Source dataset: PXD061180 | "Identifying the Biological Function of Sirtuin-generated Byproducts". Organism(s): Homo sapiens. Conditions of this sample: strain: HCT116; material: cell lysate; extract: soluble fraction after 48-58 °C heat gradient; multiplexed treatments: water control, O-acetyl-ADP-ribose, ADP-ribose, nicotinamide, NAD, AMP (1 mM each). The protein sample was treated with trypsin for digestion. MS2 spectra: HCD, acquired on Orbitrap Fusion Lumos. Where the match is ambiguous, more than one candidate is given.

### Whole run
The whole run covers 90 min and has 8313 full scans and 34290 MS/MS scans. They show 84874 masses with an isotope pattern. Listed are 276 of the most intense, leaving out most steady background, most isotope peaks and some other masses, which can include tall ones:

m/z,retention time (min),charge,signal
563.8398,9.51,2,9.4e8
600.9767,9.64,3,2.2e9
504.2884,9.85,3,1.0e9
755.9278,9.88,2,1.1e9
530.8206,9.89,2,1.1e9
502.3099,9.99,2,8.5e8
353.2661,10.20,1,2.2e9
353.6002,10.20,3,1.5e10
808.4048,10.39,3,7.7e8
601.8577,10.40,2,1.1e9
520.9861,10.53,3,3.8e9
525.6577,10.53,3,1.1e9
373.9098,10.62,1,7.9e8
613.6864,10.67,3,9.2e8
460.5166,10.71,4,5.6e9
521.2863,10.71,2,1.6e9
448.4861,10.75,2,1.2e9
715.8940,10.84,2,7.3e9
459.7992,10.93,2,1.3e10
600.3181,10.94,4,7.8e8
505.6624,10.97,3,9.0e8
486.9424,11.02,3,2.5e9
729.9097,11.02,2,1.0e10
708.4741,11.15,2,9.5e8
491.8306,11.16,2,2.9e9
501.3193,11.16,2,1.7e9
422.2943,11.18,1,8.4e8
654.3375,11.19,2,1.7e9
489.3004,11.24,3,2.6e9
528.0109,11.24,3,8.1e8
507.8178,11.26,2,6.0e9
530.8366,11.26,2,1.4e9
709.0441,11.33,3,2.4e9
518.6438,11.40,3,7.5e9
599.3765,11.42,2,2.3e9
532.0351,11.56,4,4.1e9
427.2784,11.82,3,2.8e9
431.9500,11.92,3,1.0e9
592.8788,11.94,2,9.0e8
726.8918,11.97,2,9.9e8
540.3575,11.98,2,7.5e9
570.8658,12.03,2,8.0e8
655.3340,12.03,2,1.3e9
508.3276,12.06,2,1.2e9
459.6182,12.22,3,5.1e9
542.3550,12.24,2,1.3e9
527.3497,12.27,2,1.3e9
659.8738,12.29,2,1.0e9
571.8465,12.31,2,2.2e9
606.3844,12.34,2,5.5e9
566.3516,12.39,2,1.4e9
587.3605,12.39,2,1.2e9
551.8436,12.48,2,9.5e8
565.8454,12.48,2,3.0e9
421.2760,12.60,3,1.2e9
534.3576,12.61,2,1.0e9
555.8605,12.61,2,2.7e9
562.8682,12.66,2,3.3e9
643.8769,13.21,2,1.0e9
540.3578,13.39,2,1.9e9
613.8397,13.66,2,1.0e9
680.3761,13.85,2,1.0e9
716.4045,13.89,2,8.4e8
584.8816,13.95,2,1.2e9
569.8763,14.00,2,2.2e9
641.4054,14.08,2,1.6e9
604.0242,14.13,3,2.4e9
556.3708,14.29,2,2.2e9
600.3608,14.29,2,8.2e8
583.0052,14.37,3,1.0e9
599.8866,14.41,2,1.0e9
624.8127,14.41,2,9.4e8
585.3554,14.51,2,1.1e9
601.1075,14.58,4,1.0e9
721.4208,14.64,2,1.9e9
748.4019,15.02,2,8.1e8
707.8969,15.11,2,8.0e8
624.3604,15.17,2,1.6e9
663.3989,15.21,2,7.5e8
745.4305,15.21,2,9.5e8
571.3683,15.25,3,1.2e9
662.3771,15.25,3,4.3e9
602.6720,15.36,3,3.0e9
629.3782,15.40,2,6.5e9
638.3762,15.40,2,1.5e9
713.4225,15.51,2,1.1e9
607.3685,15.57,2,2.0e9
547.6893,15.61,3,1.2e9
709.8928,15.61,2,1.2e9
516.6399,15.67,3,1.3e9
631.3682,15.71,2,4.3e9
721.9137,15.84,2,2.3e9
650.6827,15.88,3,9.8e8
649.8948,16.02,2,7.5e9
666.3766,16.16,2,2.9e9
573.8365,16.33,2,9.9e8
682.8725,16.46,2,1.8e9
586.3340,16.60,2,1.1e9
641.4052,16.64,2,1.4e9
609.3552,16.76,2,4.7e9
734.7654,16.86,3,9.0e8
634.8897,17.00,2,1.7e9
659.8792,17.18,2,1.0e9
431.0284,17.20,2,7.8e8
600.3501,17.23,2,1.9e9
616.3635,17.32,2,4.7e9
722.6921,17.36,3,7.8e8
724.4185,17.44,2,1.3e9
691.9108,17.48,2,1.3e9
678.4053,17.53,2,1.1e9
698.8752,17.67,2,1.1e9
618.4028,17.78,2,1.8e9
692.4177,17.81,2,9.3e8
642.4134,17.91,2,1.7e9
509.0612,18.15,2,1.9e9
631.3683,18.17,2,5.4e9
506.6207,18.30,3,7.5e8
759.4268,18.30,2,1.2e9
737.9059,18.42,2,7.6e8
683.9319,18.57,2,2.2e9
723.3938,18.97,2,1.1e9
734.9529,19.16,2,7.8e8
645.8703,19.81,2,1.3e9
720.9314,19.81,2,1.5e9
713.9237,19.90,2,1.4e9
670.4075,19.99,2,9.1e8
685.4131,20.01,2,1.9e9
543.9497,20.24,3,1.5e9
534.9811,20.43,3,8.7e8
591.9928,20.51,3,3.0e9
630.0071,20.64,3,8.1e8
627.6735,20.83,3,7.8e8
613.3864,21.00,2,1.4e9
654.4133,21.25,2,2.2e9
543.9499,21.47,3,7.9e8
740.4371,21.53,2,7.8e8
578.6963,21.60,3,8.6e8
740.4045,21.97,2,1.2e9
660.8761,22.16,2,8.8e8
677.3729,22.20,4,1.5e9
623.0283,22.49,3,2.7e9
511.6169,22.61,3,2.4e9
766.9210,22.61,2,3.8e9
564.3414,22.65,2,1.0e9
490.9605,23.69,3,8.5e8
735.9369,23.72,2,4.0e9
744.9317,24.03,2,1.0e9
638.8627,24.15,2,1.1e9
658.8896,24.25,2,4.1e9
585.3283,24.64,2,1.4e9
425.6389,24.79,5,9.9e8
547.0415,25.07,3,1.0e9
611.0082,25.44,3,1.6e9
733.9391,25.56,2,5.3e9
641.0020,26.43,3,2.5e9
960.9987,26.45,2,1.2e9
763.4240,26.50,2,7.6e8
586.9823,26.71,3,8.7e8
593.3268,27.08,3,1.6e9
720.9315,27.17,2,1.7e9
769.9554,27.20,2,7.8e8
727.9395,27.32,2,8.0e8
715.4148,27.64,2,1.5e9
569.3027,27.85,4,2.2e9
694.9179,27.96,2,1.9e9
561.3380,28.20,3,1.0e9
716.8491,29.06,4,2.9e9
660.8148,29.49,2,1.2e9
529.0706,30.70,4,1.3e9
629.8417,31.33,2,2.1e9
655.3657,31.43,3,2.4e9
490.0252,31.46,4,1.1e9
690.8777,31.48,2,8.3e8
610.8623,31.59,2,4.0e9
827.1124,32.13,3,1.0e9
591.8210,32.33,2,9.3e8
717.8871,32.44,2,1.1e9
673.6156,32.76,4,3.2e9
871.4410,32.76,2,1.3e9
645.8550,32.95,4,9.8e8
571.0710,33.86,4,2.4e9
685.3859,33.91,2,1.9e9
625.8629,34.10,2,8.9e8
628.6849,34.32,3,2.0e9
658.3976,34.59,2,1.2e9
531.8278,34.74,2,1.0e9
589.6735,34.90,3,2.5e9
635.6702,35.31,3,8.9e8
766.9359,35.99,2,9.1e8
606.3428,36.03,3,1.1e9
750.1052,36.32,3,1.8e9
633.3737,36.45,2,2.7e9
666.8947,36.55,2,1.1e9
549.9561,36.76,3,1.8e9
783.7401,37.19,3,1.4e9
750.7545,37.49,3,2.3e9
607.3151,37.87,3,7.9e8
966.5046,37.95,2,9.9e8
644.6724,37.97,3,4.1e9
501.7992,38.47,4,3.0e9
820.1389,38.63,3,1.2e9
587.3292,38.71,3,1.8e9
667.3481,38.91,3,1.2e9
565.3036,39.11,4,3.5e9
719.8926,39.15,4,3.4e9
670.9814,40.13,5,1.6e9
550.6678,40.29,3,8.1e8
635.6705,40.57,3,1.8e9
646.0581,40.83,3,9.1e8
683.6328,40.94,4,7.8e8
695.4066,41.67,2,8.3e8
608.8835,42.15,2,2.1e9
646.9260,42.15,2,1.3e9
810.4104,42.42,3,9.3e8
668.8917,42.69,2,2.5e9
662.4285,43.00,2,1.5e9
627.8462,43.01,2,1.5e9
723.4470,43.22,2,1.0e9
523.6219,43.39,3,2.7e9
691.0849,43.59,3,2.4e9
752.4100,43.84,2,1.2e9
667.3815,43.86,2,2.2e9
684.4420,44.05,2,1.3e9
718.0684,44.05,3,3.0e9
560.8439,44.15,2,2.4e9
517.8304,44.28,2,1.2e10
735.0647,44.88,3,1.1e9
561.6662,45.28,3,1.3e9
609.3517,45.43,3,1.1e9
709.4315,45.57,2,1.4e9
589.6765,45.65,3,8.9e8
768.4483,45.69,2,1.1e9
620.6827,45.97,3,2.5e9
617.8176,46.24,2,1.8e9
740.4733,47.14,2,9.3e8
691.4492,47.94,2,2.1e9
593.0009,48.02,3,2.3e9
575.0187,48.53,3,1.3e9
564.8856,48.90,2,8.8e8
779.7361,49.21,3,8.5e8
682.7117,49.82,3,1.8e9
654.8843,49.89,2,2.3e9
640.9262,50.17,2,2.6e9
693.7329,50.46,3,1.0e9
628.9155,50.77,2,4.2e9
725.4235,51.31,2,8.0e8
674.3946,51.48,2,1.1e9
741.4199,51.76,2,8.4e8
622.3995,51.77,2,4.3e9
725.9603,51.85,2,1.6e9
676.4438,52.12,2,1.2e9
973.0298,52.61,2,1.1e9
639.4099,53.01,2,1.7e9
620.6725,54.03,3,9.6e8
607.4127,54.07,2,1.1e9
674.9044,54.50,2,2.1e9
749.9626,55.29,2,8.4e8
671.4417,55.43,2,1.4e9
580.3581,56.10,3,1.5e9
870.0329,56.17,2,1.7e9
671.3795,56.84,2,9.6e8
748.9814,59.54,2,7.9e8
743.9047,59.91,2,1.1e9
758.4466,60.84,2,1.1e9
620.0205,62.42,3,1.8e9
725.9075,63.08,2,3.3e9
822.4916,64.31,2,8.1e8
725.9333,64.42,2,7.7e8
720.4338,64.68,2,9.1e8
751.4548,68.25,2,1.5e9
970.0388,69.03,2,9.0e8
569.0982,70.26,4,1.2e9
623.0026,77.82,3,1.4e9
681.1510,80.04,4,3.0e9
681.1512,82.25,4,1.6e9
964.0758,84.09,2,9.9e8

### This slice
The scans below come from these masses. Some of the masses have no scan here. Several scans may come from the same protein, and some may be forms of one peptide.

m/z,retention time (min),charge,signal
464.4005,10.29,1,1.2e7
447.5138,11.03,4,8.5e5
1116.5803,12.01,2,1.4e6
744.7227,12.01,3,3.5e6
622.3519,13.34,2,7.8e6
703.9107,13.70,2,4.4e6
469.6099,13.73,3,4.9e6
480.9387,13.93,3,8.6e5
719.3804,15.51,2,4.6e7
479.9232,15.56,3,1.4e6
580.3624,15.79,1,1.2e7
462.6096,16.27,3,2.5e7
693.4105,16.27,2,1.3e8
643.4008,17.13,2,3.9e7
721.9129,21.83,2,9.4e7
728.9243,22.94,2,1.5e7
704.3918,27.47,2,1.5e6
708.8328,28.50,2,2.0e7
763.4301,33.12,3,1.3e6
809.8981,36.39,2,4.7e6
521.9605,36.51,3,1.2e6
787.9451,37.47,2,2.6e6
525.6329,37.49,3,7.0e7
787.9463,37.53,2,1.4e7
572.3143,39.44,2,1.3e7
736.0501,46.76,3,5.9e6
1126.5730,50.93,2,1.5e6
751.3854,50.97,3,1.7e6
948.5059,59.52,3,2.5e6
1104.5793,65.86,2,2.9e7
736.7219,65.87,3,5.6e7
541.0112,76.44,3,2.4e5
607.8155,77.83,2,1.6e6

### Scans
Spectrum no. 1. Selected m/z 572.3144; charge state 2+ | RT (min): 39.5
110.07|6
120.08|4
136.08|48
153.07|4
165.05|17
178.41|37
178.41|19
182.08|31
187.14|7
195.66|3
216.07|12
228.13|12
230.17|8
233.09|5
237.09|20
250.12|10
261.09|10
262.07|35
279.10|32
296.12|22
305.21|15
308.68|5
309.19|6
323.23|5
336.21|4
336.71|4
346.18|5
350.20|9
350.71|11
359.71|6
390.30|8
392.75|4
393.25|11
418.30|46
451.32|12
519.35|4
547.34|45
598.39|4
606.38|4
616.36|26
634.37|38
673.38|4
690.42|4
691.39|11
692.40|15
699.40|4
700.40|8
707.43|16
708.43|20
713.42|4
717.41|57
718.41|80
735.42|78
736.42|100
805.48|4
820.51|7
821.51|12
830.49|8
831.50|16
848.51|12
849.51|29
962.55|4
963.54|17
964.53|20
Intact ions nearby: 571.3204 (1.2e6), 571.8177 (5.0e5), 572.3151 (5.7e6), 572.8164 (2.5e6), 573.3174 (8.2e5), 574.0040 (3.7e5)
Putative peptide: (tmtpro)-LESTLNY (firm)
From: Coatomer subunit beta' (COPB2, P35606)
Peak annotations: 182.08 y1, 296.12 y2, 418.30 b1, 547.34 b2, 634.37 b3, 735.42 b4, 848.51 b5, 962.55 b6, 279.10 y2-NH3, 616.36 b3-H2O, 717.41 b4-H2O, 830.49 b5-H2O, 390.30 a1, 519.35 a2, 606.38 a3, 707.43 a4, 820.51 a5, 228.13 int LN, 136.08 imm Y, 305.21 tag ion

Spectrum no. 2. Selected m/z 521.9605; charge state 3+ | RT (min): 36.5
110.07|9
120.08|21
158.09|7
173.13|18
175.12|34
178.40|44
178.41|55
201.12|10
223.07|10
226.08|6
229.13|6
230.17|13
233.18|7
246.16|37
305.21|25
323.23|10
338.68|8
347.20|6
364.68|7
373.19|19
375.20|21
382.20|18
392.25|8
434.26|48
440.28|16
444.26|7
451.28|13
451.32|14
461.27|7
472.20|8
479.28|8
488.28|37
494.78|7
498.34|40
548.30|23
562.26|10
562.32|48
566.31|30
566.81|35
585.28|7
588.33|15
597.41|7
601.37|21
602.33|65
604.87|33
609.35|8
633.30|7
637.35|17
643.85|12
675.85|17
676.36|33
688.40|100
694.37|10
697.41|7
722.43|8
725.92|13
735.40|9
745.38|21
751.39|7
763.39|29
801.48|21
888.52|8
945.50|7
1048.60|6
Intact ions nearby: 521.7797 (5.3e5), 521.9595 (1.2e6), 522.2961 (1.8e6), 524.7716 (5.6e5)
Putative peptide: (tmtpro)-EQNSLSLLEAR (firm)
From: Arginine/serine-rich protein PNISR (PNISR, Q8TF01)
Peak annotations: 175.12 y1, 246.16 y2, 375.20 y3, 488.28 y4, 601.37 y5, 688.40 y6, 801.48 y7, 888.52 y8, 434.26 b1, 562.32 b2, 676.36 b3, 763.39 b4, 158.09 y1-NH3, 229.13 y2-NH3, 745.38 b4-H2O, 945.50 b6-H2O, 735.40 a4, 305.21 tag ion

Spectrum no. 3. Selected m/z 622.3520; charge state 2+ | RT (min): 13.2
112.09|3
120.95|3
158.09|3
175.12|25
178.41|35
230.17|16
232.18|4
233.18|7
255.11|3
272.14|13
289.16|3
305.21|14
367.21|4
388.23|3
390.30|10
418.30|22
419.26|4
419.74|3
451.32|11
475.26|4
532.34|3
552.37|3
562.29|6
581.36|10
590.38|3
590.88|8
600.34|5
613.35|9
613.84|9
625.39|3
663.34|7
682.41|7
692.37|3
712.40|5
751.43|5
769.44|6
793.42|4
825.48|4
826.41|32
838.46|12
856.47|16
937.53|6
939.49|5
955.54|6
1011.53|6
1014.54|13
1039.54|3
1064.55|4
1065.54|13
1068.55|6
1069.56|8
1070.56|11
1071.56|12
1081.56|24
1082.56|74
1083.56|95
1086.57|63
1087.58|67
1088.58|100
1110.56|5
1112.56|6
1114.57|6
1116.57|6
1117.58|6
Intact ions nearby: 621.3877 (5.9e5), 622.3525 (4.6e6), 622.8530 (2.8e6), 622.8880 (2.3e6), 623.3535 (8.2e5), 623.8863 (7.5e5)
Putative peptide: (tmtpro)-IYTSSVNR (firm)
From: Coatomer subunit beta' (COPB2, P35606)
Peak annotations: 175.12 y1, 289.16 y2, 388.23 y3, 475.26 y4, 562.29 y5, 663.34 y6, 826.41 y7, 418.30 b1, 581.36 b2, 682.41 b3, 769.44 b4, 856.47 b5, 955.54 b6, 158.09 y1-NH3, 272.14 y2-NH3, 751.43 b4-H2O, 838.46 b5-H2O, 937.53 b6-H2O, 390.30 a1, 613.35 precursor-H2O 2+, 613.84 precursor-NH3 2+, 112.09 imm R-NH3, 305.21 tag ion

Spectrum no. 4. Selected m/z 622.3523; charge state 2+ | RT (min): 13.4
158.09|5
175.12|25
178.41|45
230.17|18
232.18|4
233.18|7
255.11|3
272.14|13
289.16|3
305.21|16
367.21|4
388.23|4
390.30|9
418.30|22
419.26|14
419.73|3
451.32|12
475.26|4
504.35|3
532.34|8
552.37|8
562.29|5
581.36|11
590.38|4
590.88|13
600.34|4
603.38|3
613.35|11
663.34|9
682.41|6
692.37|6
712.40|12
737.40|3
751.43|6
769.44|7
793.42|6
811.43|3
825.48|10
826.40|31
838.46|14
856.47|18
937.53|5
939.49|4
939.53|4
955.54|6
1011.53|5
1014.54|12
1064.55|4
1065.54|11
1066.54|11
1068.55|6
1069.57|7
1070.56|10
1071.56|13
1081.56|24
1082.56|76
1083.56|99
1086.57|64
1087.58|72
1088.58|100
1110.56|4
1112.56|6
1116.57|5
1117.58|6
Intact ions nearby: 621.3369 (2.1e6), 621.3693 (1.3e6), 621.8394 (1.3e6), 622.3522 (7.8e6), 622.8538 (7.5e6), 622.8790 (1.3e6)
The same precursor as scan 3 and at about the same time. Shared peaks include that scan's b6, y1, y2, y3, y4, y5, y6 and y7.
Putative peptide: (tmtpro)-IYTSSVNR (firm)
From: Coatomer subunit beta' (COPB2, P35606)
Peak annotations: 175.12 y1, 289.16 y2, 388.23 y3, 475.26 y4, 562.29 y5, 663.34 y6, 826.40 y7, 418.30 b1, 581.36 b2, 682.41 b3, 769.44 b4, 856.47 b5, 955.54 b6, 158.09 y1-NH3, 272.14 y2-NH3, 751.43 b4-H2O, 838.46 b5-H2O, 937.53 b6-H2O, 390.30 a1, 613.35 precursor-H2O 2+, 305.21 tag ion

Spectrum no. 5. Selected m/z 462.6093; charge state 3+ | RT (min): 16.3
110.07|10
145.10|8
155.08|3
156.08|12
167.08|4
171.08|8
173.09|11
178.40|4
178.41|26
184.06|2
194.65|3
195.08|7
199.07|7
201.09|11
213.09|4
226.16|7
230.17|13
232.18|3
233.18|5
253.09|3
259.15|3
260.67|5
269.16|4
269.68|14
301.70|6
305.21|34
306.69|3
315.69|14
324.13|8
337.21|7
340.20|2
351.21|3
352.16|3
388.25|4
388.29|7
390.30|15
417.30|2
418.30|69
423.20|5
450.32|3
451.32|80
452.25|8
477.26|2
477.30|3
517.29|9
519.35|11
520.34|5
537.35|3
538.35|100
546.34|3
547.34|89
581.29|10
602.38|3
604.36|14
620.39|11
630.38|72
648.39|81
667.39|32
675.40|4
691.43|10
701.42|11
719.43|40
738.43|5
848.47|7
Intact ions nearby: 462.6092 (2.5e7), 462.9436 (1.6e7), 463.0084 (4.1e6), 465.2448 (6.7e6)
Putative peptide: (tmtpro)-LETAESK(tmtpro) (firm)
From: Serine/arginine repetitive matrix protein 2 (SRRM2, Q9UQ35)
Peak annotations: 451.32 y1, 226.16 y1 2+, 538.35 y2, 269.68 y2 2+, 667.39 y3, 738.43 y4, 418.30 b1, 547.34 b2, 648.39 b3, 719.43 b4, 848.47 b5, 520.34 y2-H2O, 260.67 y2-H2O 2+, 630.38 b3-H2O, 701.42 b4-H2O, 390.30 a1, 519.35 a2, 620.39 a3, 691.43 a4, 145.10 int TA-CO, 155.08 int TA-H2O, 173.09 int TA, 201.09 int AE, 305.21 tag ion

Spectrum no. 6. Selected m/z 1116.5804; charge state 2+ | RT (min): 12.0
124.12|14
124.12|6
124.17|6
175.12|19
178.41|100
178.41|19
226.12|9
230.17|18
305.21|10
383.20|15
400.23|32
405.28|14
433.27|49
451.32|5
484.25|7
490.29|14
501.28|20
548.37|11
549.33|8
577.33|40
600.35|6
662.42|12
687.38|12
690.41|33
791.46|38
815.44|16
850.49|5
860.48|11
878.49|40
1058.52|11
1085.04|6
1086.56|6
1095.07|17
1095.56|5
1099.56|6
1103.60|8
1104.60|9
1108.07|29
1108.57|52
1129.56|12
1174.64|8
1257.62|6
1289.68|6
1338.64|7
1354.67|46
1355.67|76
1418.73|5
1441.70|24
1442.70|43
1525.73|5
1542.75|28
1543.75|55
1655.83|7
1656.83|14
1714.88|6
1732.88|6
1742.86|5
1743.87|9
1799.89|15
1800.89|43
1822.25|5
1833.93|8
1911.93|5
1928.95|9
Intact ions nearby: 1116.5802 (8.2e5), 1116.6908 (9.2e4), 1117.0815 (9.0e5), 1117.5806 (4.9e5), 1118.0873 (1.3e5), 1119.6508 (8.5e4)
Putative peptide: (tmtpro)-QGSITSPQANEQSVTPQR (firm)
From: Serine/arginine repetitive matrix protein 2 (SRRM2, Q9UQ35)
Peak annotations: 175.12 y1, 400.23 y3, 501.28 y4, 600.35 y5, 687.38 y6, 815.44 y7, 1058.52 y9, 1129.56 y10, 1257.62 y11, 1354.67 y12, 1441.70 y13, 1542.75 y14, 1655.83 y15, 1742.86 y16, 1799.89 y17, 433.27 b1, 490.29 b2, 577.33 b3, 690.41 b4, 791.46 b5, 878.49 b6, 1103.60 b8, 1174.64 b9, 383.20 y3-NH3, 484.25 y4-NH3, 1525.73 y14-NH3, 860.48 b6-H2O, 405.28 a1, 549.33 a3, 662.42 a4, 850.49 a6, 1108.07 precursor-NH3 2+, 226.12 int PQ, 305.21 tag ion, 1104.60 b8 isotope, 1108.57 precursor-NH3 2+ isotope, 1355.67 y12 isotope, 1656.83 y15 isotope, 1743.87 y16 isotope

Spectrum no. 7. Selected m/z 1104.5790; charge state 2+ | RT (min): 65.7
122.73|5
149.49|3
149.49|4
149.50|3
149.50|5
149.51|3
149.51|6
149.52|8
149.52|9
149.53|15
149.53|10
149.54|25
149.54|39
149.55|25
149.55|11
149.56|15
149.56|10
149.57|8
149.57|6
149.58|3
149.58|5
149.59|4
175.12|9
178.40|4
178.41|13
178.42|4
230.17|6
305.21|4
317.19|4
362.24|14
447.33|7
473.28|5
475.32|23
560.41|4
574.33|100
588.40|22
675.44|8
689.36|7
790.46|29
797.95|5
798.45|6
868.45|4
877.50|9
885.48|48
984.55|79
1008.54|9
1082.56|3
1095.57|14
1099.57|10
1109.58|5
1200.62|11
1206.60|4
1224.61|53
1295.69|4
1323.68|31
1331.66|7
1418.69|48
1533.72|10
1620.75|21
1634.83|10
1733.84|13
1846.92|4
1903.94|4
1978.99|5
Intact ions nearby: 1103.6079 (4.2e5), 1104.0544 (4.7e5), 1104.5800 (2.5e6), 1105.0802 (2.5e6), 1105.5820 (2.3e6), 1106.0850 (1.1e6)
Putative peptide: (tmtpro)-GLLSDSMTDVPVDTGVAAR (firm)
From: Tumor protein D54 (TPD52L2, O43399)
Peak annotations: 175.12 y1, 317.19 y3, 473.28 y5, 574.33 y6, 689.36 y7, 885.48 y9, 984.55 y10, 1099.57 y11, 1200.62 y12, 1331.66 y13, 1418.69 y14, 1533.72 y15, 1620.75 y16, 1733.84 y17, 1846.92 y18, 362.24 b1, 475.32 b2, 588.40 b3, 675.44 b4, 790.46 b5, 877.50 b6, 1008.54 b7, 1109.58 b8, 1224.61 b9, 1323.68 b10, 1634.83 b13, 868.45 y9-NH3, 1206.60 b9-H2O, 447.33 a2, 560.41 a3, 1295.69 a10, 1095.57 precursor-H2O 2+, 305.21 tag ion

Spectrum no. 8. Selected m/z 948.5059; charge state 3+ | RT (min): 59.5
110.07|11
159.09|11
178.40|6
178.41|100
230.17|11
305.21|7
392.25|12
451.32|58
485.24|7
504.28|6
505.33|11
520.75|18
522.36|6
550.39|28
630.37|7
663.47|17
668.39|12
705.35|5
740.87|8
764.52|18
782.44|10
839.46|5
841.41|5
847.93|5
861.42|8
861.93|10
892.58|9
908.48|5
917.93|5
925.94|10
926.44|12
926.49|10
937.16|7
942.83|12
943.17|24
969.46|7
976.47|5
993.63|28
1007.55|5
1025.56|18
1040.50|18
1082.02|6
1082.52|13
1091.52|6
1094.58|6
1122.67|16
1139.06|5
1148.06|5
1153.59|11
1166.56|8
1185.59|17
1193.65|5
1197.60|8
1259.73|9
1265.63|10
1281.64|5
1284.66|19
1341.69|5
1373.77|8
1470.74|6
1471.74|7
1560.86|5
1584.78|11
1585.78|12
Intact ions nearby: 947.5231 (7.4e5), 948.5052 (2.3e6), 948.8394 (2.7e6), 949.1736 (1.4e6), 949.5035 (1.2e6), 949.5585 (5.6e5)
Putative peptide: (tmtpro)-SLYNGSVC(cam)VWNHETQTLVK(tmtpro) (firm)
From: Coatomer subunit beta' (COPB2, P35606)
Peak annotations: 451.32 y1, 550.39 y2, 663.47 y3, 764.52 y4, 892.58 y5, 993.63 y6, 1122.67 y7, 1259.73 y8, 630.37 y8 2+, 1373.77 y9, 392.25 b1, 505.33 b2, 668.39 b3, 782.44 b4, 839.46 b5, 926.49 b6, 1025.56 b7, 1185.59 b8, 1284.66 b9, 1470.74 b10, 1584.78 b11, 861.42 b12 2+, 925.94 b13 2+, 976.47 b14 2+, 1040.50 b15 2+, 908.48 b6-H2O, 1007.55 b7-H2O, 1082.02 b16-H2O 2+, 1082.52 b16-NH3 2+, 1139.06 b17-NH3 2+, 942.83 precursor-NH3 3+, 110.07 imm H, 159.09 imm W, 305.21 tag ion, 861.93 b12 2+ isotope, 926.44 b13 2+ isotope, 943.17 precursor-NH3 3+ isotope, 1471.74 b10 isotope, 1585.78 b11 isotope

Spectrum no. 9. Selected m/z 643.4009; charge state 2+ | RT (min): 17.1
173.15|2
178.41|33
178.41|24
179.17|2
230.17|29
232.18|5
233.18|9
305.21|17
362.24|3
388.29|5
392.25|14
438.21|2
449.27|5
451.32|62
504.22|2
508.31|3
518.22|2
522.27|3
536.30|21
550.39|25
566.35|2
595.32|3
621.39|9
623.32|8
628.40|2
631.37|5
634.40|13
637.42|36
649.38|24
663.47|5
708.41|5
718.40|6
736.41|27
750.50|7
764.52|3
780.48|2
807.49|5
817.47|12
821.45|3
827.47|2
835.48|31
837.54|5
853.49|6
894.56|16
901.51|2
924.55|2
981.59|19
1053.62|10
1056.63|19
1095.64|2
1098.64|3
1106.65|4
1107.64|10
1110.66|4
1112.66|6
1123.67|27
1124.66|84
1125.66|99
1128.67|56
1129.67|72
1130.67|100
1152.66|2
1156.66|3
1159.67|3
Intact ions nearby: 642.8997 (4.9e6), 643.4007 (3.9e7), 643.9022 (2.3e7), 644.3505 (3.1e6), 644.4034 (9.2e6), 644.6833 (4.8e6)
Putative peptide: (tmtpro)-SGSISVK(tmtpro) (firm)
From: Arginine/serine-rich protein PNISR (PNISR, Q8TF01)
Peak annotations: 451.32 y1, 550.39 y2, 637.42 y3, 750.50 y4, 837.54 y5, 894.56 y6, 392.25 b1, 449.27 b2, 536.30 b3, 649.38 b4, 736.41 b5, 835.48 b6, 631.37 b4-H2O, 718.40 b5-H2O, 817.47 b6-H2O, 508.31 a3, 621.39 a4, 807.49 a6, 634.40 precursor-H2O 2+, 305.21 tag ion

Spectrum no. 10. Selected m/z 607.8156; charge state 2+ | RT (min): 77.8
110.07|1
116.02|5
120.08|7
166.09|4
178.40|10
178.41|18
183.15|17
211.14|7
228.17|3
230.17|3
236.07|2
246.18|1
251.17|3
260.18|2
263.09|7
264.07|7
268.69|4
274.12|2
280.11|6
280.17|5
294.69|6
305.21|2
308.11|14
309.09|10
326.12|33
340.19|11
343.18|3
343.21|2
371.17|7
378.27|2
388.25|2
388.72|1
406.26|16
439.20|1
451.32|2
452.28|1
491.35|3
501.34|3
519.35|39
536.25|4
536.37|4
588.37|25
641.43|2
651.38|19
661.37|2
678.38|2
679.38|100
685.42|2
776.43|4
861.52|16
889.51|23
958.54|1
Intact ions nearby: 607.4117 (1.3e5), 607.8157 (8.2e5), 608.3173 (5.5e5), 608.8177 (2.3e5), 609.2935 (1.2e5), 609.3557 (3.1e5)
Putative peptide: (tmtpro)-TLC(cam)PLC(cam)F (firm)
From: Activity-dependent neuroprotector homeobox protein (ADNP, Q9H2P0)
Peak annotations: 166.09 y1, 326.12 y2, 439.20 y3, 536.25 y4, 406.26 b1, 519.35 b2, 679.38 b3, 776.43 b4, 889.51 b5, 308.11 y2-H2O, 501.34 b2-H2O, 661.37 b3-H2O, 378.27 a1, 491.35 a2, 651.38 a3, 861.52 a5, 183.15 int PL-CO, 211.14 int PL, 274.12 int LC(cam), 371.17 int LC(cam)P, 120.08 imm F, 305.21 tag ion

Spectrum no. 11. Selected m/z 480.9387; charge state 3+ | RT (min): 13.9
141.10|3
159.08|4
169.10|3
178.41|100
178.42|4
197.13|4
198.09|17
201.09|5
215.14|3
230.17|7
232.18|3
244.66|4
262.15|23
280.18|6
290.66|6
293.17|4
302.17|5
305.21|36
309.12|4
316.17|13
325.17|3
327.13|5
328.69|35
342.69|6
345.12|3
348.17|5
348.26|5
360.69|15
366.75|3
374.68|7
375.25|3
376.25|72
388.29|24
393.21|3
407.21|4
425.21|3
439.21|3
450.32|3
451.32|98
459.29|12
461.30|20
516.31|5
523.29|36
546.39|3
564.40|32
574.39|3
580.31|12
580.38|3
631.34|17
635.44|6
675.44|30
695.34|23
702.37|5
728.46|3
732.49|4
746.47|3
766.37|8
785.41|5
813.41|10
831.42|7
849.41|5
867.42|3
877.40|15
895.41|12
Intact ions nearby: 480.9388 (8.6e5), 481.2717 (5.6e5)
Putative peptide: (tmtpro)-AM(ox)GDAE(-h2o)IK(tmtpro) (good)
From: Coatomer subunit beta' (COPB2, P35606)
Peak annotations: 451.32 y1, 564.40 y2, 675.44 y3, 746.47 y4, 376.25 b1, 523.29 b2, 580.31 b3, 695.34 b4, 766.37 b5, 877.40 b6, 546.39 y2-H2O, 728.46 y4-H2O, 459.29 b2-CH4SO, 516.31 b3-CH4SO, 631.34 b4-CH4SO, 702.37 b5-CH4SO, 813.41 b6-CH4SO, 348.26 a1, 849.41 a6, 305.21 tag ion

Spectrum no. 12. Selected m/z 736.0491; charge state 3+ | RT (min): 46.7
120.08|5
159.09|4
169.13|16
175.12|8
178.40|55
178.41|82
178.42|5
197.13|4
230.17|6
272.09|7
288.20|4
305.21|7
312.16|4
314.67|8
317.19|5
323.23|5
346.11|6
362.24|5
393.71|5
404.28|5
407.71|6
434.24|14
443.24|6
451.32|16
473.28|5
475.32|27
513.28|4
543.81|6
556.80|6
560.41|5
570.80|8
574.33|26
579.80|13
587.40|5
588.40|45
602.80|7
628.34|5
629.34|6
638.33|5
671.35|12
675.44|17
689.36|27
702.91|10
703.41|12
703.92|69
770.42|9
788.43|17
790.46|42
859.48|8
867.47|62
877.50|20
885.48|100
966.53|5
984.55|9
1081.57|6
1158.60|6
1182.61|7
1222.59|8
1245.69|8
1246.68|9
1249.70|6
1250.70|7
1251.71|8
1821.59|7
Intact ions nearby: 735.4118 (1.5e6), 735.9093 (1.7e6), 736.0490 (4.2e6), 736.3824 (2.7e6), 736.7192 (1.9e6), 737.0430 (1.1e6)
Compared with scan 7, the neutral mass is about 2.02 Da lighter. Shared peaks include scan 7's b6, y1, y3, y5, y6, y7, y9 and y10. Moved by the same mass: that scan's b9 to 1222.59.
Putative peptide: (tmtpro)-GLLSDSM(ox)TD(-h2o)VPVDTGVAAR (fair); else (tmtpro)-GLLSDSM(ox)T(-h2o)DVPVDTGVAAR (speculative)
These differ only in where the modification sits.
From: Tumor protein D54 (TPD52L2, O43399)
Peak annotations (first sequence): 175.12 y1, 317.19 y3, 473.28 y5, 574.33 y6, 689.36 y7, 788.43 y8, 885.48 y9, 443.24 y9 2+, 984.55 y10, 1081.57 y11, 1182.61 y12, 362.24 b1, 475.32 b2, 588.40 b3, 675.44 b4, 790.46 b5, 877.50 b6, 1222.59 b9, 671.35 y7-H2O, 770.42 y8-H2O, 867.47 y9-H2O, 434.24 y9-H2O 2+, 966.53 y10-H2O, 859.48 b6-H2O, 1158.60 b9-CH4SO, 560.41 a3, 169.13 int VP-CO, 197.13 int VP, 312.16 int PVD, 346.11 int M(ox)TD(-h2o), 305.21 tag ion

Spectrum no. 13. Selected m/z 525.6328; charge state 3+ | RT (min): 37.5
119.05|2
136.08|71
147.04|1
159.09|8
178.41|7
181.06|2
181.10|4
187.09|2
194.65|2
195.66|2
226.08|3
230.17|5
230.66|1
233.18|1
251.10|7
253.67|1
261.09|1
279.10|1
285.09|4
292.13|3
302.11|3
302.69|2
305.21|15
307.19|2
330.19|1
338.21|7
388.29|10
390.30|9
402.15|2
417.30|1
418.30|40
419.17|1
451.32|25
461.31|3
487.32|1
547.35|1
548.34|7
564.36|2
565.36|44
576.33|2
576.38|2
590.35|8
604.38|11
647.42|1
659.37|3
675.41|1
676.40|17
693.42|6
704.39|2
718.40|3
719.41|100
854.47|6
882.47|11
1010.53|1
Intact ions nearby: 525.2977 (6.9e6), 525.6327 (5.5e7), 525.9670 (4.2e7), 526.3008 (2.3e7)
Putative peptide: (tmtpro)-IWDYQNK(tmtpro) (firm)
From: Coatomer subunit beta' (COPB2, P35606)
Peak annotations: 451.32 y1, 565.36 y2, 693.42 y3, 418.30 b1, 604.38 b2, 719.41 b3, 882.47 b4, 1010.53 b5, 547.35 y2-H2O, 548.34 y2-NH3, 675.41 y3-H2O, 676.40 y3-NH3, 390.30 a1, 576.38 a2, 854.47 a4, 251.10 int DY-CO, 279.10 int DY, 292.13 int YQ, 302.11 int WD, 136.08 imm Y, 159.09 imm W, 305.21 tag ion

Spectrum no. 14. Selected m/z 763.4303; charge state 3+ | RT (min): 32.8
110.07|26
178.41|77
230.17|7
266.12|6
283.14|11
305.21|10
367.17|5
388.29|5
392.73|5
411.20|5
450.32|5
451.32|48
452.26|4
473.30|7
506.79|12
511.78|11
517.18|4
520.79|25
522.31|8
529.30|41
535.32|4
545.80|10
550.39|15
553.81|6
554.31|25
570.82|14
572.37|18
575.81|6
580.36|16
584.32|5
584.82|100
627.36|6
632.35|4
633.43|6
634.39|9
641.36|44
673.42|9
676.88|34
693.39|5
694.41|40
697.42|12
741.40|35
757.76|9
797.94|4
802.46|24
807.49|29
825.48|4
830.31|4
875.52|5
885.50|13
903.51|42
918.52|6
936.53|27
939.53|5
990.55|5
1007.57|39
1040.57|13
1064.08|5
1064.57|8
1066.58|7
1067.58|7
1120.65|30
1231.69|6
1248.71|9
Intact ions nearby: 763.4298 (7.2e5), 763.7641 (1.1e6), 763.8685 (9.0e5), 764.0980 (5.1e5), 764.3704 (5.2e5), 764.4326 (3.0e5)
Putative peptide: (tmtpro)-PAVTETHQLAELNEK(tmtpro) (firm)
From: Serine/arginine repetitive matrix protein 2 (SRRM2, Q9UQ35)
Peak annotations: 451.32 y1, 580.36 y2, 694.41 y3, 807.49 y4, 936.53 y5, 1007.57 y6, 1120.65 y7, 1248.71 y8, 693.39 y9 2+, 473.30 b2, 572.37 b3, 673.42 b4, 802.46 b5, 903.51 b6, 1040.57 b7, 520.79 b7 2+, 584.82 b8 2+, 641.36 b9 2+, 676.88 b10 2+, 741.40 b11 2+, 797.94 b12 2+, 918.52 y5-H2O, 990.55 y6-NH3, 1231.69 y8-NH3, 885.50 b6-H2O, 511.78 b7-H2O 2+, 575.81 b8-H2O 2+, 632.35 b9-H2O 2+, 757.76 precursor-NH3 3+, 266.12 int HQ, 367.17 int THQ, 110.07 imm H, 305.21 tag ion

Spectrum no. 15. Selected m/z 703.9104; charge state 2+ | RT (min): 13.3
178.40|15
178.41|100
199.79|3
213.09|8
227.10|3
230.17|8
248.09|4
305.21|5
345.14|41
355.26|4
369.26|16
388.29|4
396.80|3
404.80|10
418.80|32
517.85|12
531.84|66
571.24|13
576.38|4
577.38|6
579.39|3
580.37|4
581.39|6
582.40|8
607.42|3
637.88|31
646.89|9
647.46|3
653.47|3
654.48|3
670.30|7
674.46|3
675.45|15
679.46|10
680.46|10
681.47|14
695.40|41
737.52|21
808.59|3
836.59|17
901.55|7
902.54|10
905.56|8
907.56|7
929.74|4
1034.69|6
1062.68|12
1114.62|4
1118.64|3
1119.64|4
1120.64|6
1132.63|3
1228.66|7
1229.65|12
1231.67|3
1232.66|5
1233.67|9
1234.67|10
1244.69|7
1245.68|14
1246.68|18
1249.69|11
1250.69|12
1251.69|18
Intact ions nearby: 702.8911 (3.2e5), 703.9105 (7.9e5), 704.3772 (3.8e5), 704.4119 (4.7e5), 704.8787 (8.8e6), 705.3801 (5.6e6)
Putative peptide: (tmtpro)-K(tmtpro)VPEPDN (good)
From: DNA topoisomerase 1 (TOP1, P11387)
Peak annotations: 248.09 y2, 345.14 y3, 571.24 y5, 670.30 y6, 737.52 b1, 836.59 b2, 1062.68 b4, 531.84 b4 2+, 580.37 b5 2+, 637.88 b6 2+, 808.59 a2, 1034.69 a4, 695.40 precursor-NH3 2+, 305.21 tag ion

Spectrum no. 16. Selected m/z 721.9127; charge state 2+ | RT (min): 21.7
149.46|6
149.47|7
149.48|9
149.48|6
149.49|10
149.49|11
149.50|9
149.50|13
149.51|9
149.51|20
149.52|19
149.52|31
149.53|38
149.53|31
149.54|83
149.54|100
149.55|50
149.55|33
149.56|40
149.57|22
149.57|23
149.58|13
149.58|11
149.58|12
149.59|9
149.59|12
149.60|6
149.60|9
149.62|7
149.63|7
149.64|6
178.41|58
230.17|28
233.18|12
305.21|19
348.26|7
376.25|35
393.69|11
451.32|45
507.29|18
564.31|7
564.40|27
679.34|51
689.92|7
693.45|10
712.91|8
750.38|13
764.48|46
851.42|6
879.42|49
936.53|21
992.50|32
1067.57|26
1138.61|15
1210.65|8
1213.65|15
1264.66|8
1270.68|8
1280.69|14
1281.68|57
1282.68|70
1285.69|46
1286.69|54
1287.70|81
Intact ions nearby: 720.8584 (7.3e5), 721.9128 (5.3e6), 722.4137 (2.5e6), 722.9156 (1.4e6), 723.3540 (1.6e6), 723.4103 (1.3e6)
Compared with scan 11, this peptide measures about 2.02 Da heavier. The peaks in common include that scan's b1, y1 and y2. Shifted by that mass: that scan's b6 to 879.42.
Putative peptide: (tmtpro)-AMGDAEIK(tmtpro) (firm)
From: Coatomer subunit beta' (COPB2, P35606)
Peak annotations: 451.32 y1, 564.40 y2, 693.45 y3, 764.48 y4, 936.53 y6, 1067.57 y7, 376.25 b1, 507.29 b2, 564.31 b3, 679.34 b4, 750.38 b5, 879.42 b6, 992.50 b7, 348.26 a1, 851.42 a6, 712.91 precursor-H2O 2+, 305.21 tag ion

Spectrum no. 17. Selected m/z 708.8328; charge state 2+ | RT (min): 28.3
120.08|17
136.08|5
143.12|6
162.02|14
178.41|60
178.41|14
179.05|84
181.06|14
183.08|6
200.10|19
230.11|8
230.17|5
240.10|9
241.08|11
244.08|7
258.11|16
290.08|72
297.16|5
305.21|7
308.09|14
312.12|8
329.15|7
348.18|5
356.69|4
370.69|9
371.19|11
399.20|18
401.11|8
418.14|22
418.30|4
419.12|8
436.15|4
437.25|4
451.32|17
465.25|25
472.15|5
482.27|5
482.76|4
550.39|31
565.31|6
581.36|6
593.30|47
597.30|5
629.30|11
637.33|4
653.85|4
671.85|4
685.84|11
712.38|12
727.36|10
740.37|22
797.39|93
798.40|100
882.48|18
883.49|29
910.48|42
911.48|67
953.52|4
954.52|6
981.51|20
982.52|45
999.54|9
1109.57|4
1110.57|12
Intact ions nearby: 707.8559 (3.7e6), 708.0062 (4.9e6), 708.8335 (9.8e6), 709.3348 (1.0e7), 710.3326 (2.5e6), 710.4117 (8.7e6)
Putative peptide: (tmtpro)-C(cam)QFGLAQEC(cam) (firm)
From: Coatomer subunit beta' (COPB2, P35606)
Peak annotations: 179.05 y1, 308.09 y2, 436.15 y3, 465.25 b1, 593.30 b2, 740.37 b3, 797.39 b4, 910.48 b5, 981.51 b6, 1109.57 b7, 290.08 y2-H2O, 418.14 y3-H2O, 419.12 y3-NH3, 437.25 a1, 565.31 a2, 712.38 a3, 882.48 a5, 953.52 a6, 200.10 int AQ, 230.11 int QE-CO, 240.10 int QE-H2O, 258.11 int QE, 329.15 int AQE, 120.08 imm F, 305.21 tag ion

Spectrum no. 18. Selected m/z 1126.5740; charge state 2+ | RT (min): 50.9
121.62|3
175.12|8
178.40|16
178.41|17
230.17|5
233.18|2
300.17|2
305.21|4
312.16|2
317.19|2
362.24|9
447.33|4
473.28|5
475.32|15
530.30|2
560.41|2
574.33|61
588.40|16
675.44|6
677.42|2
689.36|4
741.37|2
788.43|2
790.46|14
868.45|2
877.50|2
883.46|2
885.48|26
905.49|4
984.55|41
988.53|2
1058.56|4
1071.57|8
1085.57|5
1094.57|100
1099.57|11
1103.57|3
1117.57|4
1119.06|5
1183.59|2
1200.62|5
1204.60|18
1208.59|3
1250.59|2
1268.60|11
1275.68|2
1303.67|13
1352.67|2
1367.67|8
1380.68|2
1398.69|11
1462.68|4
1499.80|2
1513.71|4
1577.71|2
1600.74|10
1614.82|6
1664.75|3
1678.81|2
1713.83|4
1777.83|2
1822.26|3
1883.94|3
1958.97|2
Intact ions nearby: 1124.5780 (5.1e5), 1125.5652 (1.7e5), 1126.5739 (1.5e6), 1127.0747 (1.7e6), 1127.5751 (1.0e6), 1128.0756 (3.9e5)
Relative to scan 7, this peptide measures about 43.99 Da heavier. Shared peaks include that scan's y3, y5, y6, y7, y9, y10, y11 and y12. Shifted by that mass: that scan's b9 to 1268.60, b10 to 1367.67, b13 to 1678.81, y14 to 1462.68, y15 to 1577.71.
Putative peptide: (tmtpro)-GLLSDS(fo)M(ox)TDVPVDTGVAAR (good)
From: Tumor protein D54 (TPD52L2, O43399)
Peak annotations: 175.12 y1, 317.19 y3, 473.28 y5, 574.33 y6, 689.36 y7, 788.43 y8, 885.48 y9, 984.55 y10, 1099.57 y11, 1200.62 y12, 1462.68 y14, 1577.71 y15, 1664.75 y16, 1777.83 y17, 362.24 b1, 475.32 b2, 588.40 b3, 675.44 b4, 790.46 b5, 905.49 b6, 1268.60 b9, 1367.67 b10, 1678.81 b13, 300.17 y3-NH3, 868.45 y9-NH3, 1183.59 y12-NH3, 1398.69 y14-CH4SO, 1513.71 y15-CH4SO, 1600.74 y16-CH4SO, 1713.83 y17-CH4SO, 988.53 b7-CH4SO, 1204.60 b9-CH4SO, 1250.59 b9-H2O, 1303.67 b10-CH4SO, 1499.80 b12-CH4SO, 1614.82 b13-CH4SO, 447.33 a2, 560.41 a3, 877.50 a6, 1094.57 precursor-CH4SO 2+, 1117.57 precursor-H2O 2+, 312.16 int DVP, 305.21 tag ion

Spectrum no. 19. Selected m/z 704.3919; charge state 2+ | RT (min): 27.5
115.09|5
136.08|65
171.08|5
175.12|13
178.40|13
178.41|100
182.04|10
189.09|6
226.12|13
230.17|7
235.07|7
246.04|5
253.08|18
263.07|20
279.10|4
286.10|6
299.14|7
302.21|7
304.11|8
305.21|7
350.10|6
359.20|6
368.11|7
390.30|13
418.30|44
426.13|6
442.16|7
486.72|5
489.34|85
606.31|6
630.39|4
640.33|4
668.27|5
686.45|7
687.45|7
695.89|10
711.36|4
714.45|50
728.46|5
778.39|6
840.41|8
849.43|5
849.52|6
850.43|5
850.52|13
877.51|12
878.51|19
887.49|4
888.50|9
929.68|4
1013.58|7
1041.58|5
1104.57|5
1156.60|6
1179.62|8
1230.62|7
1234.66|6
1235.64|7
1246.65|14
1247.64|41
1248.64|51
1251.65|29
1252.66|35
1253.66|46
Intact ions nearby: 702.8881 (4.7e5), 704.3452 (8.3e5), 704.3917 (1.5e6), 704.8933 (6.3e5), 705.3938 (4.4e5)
Putative peptide: (tmtpro)-SEAGEALSALR (good)
From: BICD family-like cargo adapter 2 (BICDL2, A1A5D9)
Peak annotations: 175.12 y1, 630.39 y6, 887.49 y9, 778.39 b5, 849.43 b6, 305.21 tag ion, 850.43 b6 isotope

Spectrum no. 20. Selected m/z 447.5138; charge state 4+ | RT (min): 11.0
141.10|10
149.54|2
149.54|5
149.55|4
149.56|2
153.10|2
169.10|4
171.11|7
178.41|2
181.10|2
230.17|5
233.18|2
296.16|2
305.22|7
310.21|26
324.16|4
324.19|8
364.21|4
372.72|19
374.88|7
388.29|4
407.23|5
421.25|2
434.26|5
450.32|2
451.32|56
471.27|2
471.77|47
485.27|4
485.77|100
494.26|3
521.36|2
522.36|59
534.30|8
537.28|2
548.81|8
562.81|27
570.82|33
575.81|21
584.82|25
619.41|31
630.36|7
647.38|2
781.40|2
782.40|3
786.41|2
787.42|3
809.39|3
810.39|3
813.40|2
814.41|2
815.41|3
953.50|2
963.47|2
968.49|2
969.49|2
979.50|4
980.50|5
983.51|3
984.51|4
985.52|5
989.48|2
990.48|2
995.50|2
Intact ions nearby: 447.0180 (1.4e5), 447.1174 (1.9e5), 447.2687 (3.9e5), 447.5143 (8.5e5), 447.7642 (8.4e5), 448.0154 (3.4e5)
Putative peptide: (tmtpro)-EGRPPEPTPAK(tmtpro) (firm)
From: Serine/arginine repetitive matrix protein 2 (SRRM2, Q9UQ35)
Peak annotations: 451.32 y1, 522.36 y2, 619.41 y3, 310.21 y3 2+, 434.26 b1, 647.38 b3, 324.19 b3 2+, 372.72 b4 2+, 421.25 b5 2+, 485.77 b6 2+, 534.30 b7 2+, 584.82 b8 2+, 630.36 b3-NH3, 364.21 b4-NH3 2+, 953.50 b6-NH3, 575.81 b8-H2O 2+, 141.10 int PA-CO, 169.10 int PA, 296.16 int PTP, 324.16 int PPE, 305.22 tag ion

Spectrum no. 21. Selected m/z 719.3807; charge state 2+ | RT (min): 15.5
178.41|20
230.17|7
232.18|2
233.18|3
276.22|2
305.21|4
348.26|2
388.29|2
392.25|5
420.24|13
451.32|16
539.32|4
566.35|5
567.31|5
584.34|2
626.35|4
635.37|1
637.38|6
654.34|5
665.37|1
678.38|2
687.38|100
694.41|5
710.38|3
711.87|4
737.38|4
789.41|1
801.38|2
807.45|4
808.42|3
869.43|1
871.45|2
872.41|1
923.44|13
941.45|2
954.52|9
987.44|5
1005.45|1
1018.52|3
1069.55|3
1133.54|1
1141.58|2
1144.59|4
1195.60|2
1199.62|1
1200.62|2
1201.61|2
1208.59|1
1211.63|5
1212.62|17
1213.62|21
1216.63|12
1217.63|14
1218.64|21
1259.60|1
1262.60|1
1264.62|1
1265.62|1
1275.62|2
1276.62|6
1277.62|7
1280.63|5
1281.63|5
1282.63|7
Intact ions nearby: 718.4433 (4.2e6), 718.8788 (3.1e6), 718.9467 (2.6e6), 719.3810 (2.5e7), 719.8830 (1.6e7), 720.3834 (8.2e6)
Putative peptide: (tmtpro)-DFSM(ox)ADK(tmtpro) (firm)
From: Coatomer subunit beta' (COPB2, P35606)
Peak annotations: 451.32 y1, 566.35 y2, 637.38 y3, 871.45 y5, 1018.52 y6, 420.24 b1, 567.31 b2, 654.34 b3, 801.38 b4, 872.41 b5, 987.44 b6, 807.45 y5-CH4SO, 954.52 y6-CH4SO, 737.38 b4-CH4SO, 808.42 b5-CH4SO, 923.44 b6-CH4SO, 392.25 a1, 539.32 a2, 626.35 a3, 687.38 precursor-CH4SO 2+, 710.38 precursor-H2O 2+, 305.21 tag ion

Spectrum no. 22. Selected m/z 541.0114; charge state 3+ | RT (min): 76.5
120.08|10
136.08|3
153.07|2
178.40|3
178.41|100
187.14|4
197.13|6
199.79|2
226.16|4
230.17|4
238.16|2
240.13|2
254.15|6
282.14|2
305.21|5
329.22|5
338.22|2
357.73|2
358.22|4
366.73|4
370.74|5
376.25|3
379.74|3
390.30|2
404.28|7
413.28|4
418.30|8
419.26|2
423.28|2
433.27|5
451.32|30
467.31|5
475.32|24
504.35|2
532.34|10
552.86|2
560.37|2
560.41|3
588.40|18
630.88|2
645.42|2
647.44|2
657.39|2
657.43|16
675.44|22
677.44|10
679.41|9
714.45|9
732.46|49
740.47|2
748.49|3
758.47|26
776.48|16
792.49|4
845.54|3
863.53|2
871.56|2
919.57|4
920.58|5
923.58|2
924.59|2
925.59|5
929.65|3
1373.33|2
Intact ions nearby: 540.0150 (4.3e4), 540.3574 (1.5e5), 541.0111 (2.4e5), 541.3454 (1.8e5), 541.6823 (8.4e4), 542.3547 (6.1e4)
Putative peptide: (tmtpro)-LGLSTLGE(-h2o)LK(tmtpro) (tentative)
From: Tumor protein D54 (TPD52L2, O43399), if the peptide is right
Peak annotations: 451.32 y1, 226.16 y1 2+, 338.22 y3 2+, 732.46 y4, 366.73 y4 2+, 845.54 y5, 423.28 y5 2+, 418.30 b1, 475.32 b2, 588.40 b3, 675.44 b4, 776.48 b5, 329.22 y3-H2O 2+, 714.45 y4-H2O, 357.73 y4-H2O 2+, 358.22 y4-NH3 2+, 657.43 b4-H2O, 758.47 b5-H2O, 871.56 b6-H2O, 390.30 a1, 560.41 a3, 647.44 a4, 748.49 a5, 282.14 int LGE(-h2o), 305.21 tag ion

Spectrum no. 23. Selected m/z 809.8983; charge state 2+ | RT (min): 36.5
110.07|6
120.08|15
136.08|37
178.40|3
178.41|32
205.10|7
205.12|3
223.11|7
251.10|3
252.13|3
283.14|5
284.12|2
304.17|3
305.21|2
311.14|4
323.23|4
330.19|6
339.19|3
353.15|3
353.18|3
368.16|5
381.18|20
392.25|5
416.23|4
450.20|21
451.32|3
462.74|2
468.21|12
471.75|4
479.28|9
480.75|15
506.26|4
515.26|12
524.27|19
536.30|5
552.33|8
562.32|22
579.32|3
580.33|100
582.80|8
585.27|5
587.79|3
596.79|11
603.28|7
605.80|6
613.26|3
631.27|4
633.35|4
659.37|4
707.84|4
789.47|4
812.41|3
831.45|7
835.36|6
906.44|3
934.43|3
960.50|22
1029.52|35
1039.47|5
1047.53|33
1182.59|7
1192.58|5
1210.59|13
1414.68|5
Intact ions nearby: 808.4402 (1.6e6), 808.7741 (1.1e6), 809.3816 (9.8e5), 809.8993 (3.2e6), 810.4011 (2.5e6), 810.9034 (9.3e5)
Putative peptide: (tmtpro)-SSTPPGESYFGVS (firm)
From: Serine/arginine repetitive matrix protein 2 (SRRM2, Q9UQ35)
Peak annotations: 205.12 y2, 1039.47 y10, 392.25 b1, 479.28 b2, 580.33 b3, 831.45 b6, 960.50 b7, 1047.53 b8, 1210.59 b9, 1414.68 b11, 562.32 b3-H2O, 659.37 b4-H2O, 1029.52 b8-H2O, 1192.58 b9-H2O, 552.33 a3, 1182.59 a9, 205.10 int FG, 223.11 int SY-CO, 251.10 int SY, 252.13 int PPG, 283.14 int YF-CO, 284.12 int PGE, 304.17 int FGV, 311.14 int YF, 353.18 int TPPG, 368.16 int YFG, 381.18 int PPGE, 468.21 int PPGES, 631.27 int PPGESY, 120.08 imm F, 136.08 imm Y, 305.21 tag ion

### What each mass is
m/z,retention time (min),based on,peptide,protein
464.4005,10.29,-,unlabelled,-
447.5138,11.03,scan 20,(tmtpro)-EGRPPEPTPAK(tmtpro),SRRM2
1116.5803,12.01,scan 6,(tmtpro)-QGSITSPQANEQSVTPQR,SRRM2
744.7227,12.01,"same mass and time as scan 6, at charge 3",(tmtpro)-QGSITSPQANEQSVTPQR,SRRM2
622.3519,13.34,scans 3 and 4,(tmtpro)-IYTSSVNR,COPB2
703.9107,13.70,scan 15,(tmtpro)-K(tmtpro)VPEPDN,TOP1
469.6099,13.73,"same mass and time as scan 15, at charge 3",(tmtpro)-K(tmtpro)VPEPDN,TOP1
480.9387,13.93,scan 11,(tmtpro)-AM(ox)GDAE(-h2o)IK(tmtpro),COPB2
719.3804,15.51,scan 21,(tmtpro)-DFSM(ox)ADK(tmtpro),COPB2
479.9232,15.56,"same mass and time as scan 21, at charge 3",(tmtpro)-DFSM(ox)ADK(tmtpro),COPB2
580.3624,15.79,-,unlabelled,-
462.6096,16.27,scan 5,(tmtpro)-LETAESK(tmtpro),SRRM2
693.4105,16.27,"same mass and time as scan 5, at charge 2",(tmtpro)-LETAESK(tmtpro),SRRM2
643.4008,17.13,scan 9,(tmtpro)-SGSISVK(tmtpro),PNISR
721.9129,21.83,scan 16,(tmtpro)-AMGDAEIK(tmtpro),COPB2
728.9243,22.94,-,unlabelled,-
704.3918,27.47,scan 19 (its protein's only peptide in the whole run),(tmtpro)-SEAGEALSALR,BICDL2 (rests on one peptide)
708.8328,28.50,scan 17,(tmtpro)-C(cam)QFGLAQEC(cam),COPB2
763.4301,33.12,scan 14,(tmtpro)-PAVTETHQLAELNEK(tmtpro),SRRM2
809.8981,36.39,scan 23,(tmtpro)-SSTPPGESYFGVS,SRRM2
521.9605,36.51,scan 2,(tmtpro)-EQNSLSLLEAR,PNISR
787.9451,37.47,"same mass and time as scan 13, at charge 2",(tmtpro)-IWDYQNK(tmtpro),COPB2
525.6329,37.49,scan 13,(tmtpro)-IWDYQNK(tmtpro),COPB2
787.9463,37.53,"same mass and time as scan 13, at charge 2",(tmtpro)-IWDYQNK(tmtpro),COPB2
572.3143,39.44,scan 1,(tmtpro)-LESTLNY,COPB2
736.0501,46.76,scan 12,(tmtpro)-GLLSDSM(ox)TD(-h2o)VPVDTGVAAR (site uncertain),TPD52L2
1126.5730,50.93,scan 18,(tmtpro)-GLLSDS(fo)M(ox)TDVPVDTGVAAR,TPD52L2
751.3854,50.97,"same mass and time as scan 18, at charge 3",(tmtpro)-GLLSDS(fo)M(ox)TDVPVDTGVAAR,TPD52L2
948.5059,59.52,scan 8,(tmtpro)-SLYNGSVC(cam)VWNHETQTLVK(tmtpro),COPB2
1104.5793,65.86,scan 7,(tmtpro)-GLLSDSMTDVPVDTGVAAR,TPD52L2
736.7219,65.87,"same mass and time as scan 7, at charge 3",(tmtpro)-GLLSDSMTDVPVDTGVAAR,TPD52L2
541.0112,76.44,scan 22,(tmtpro)-LGLSTLGE(-h2o)LK(tmtpro) (only a guess),"TPD52L2, if the peptide is right"
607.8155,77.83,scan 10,(tmtpro)-TLC(cam)PLC(cam)F,ADNP

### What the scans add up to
- Scans 1, 3, 4, 8, 11, 13, 16, 17 and 21: 7 peptides of Coatomer subunit beta' (COPB2, P35606). These scans cover residues 33-51, 213-219, 263-269, 329-336, 535-542, 602-608 and 681-689 of its 906 residues.
- Scans 2 and 9: 2 peptides of Arginine/serine-rich protein PNISR (PNISR, Q8TF01). These scans cover residues 462-472 and 724-730 of its 805 residues.
- Scans 5, 6, 14, 20 and 23: 5 peptides of Serine/arginine repetitive matrix protein 2 (SRRM2, Q9UQ35). These scans cover residues 116-130, 852-869, 1041-1053, 1159-1165 and 2592-2602 of its 2752 residues.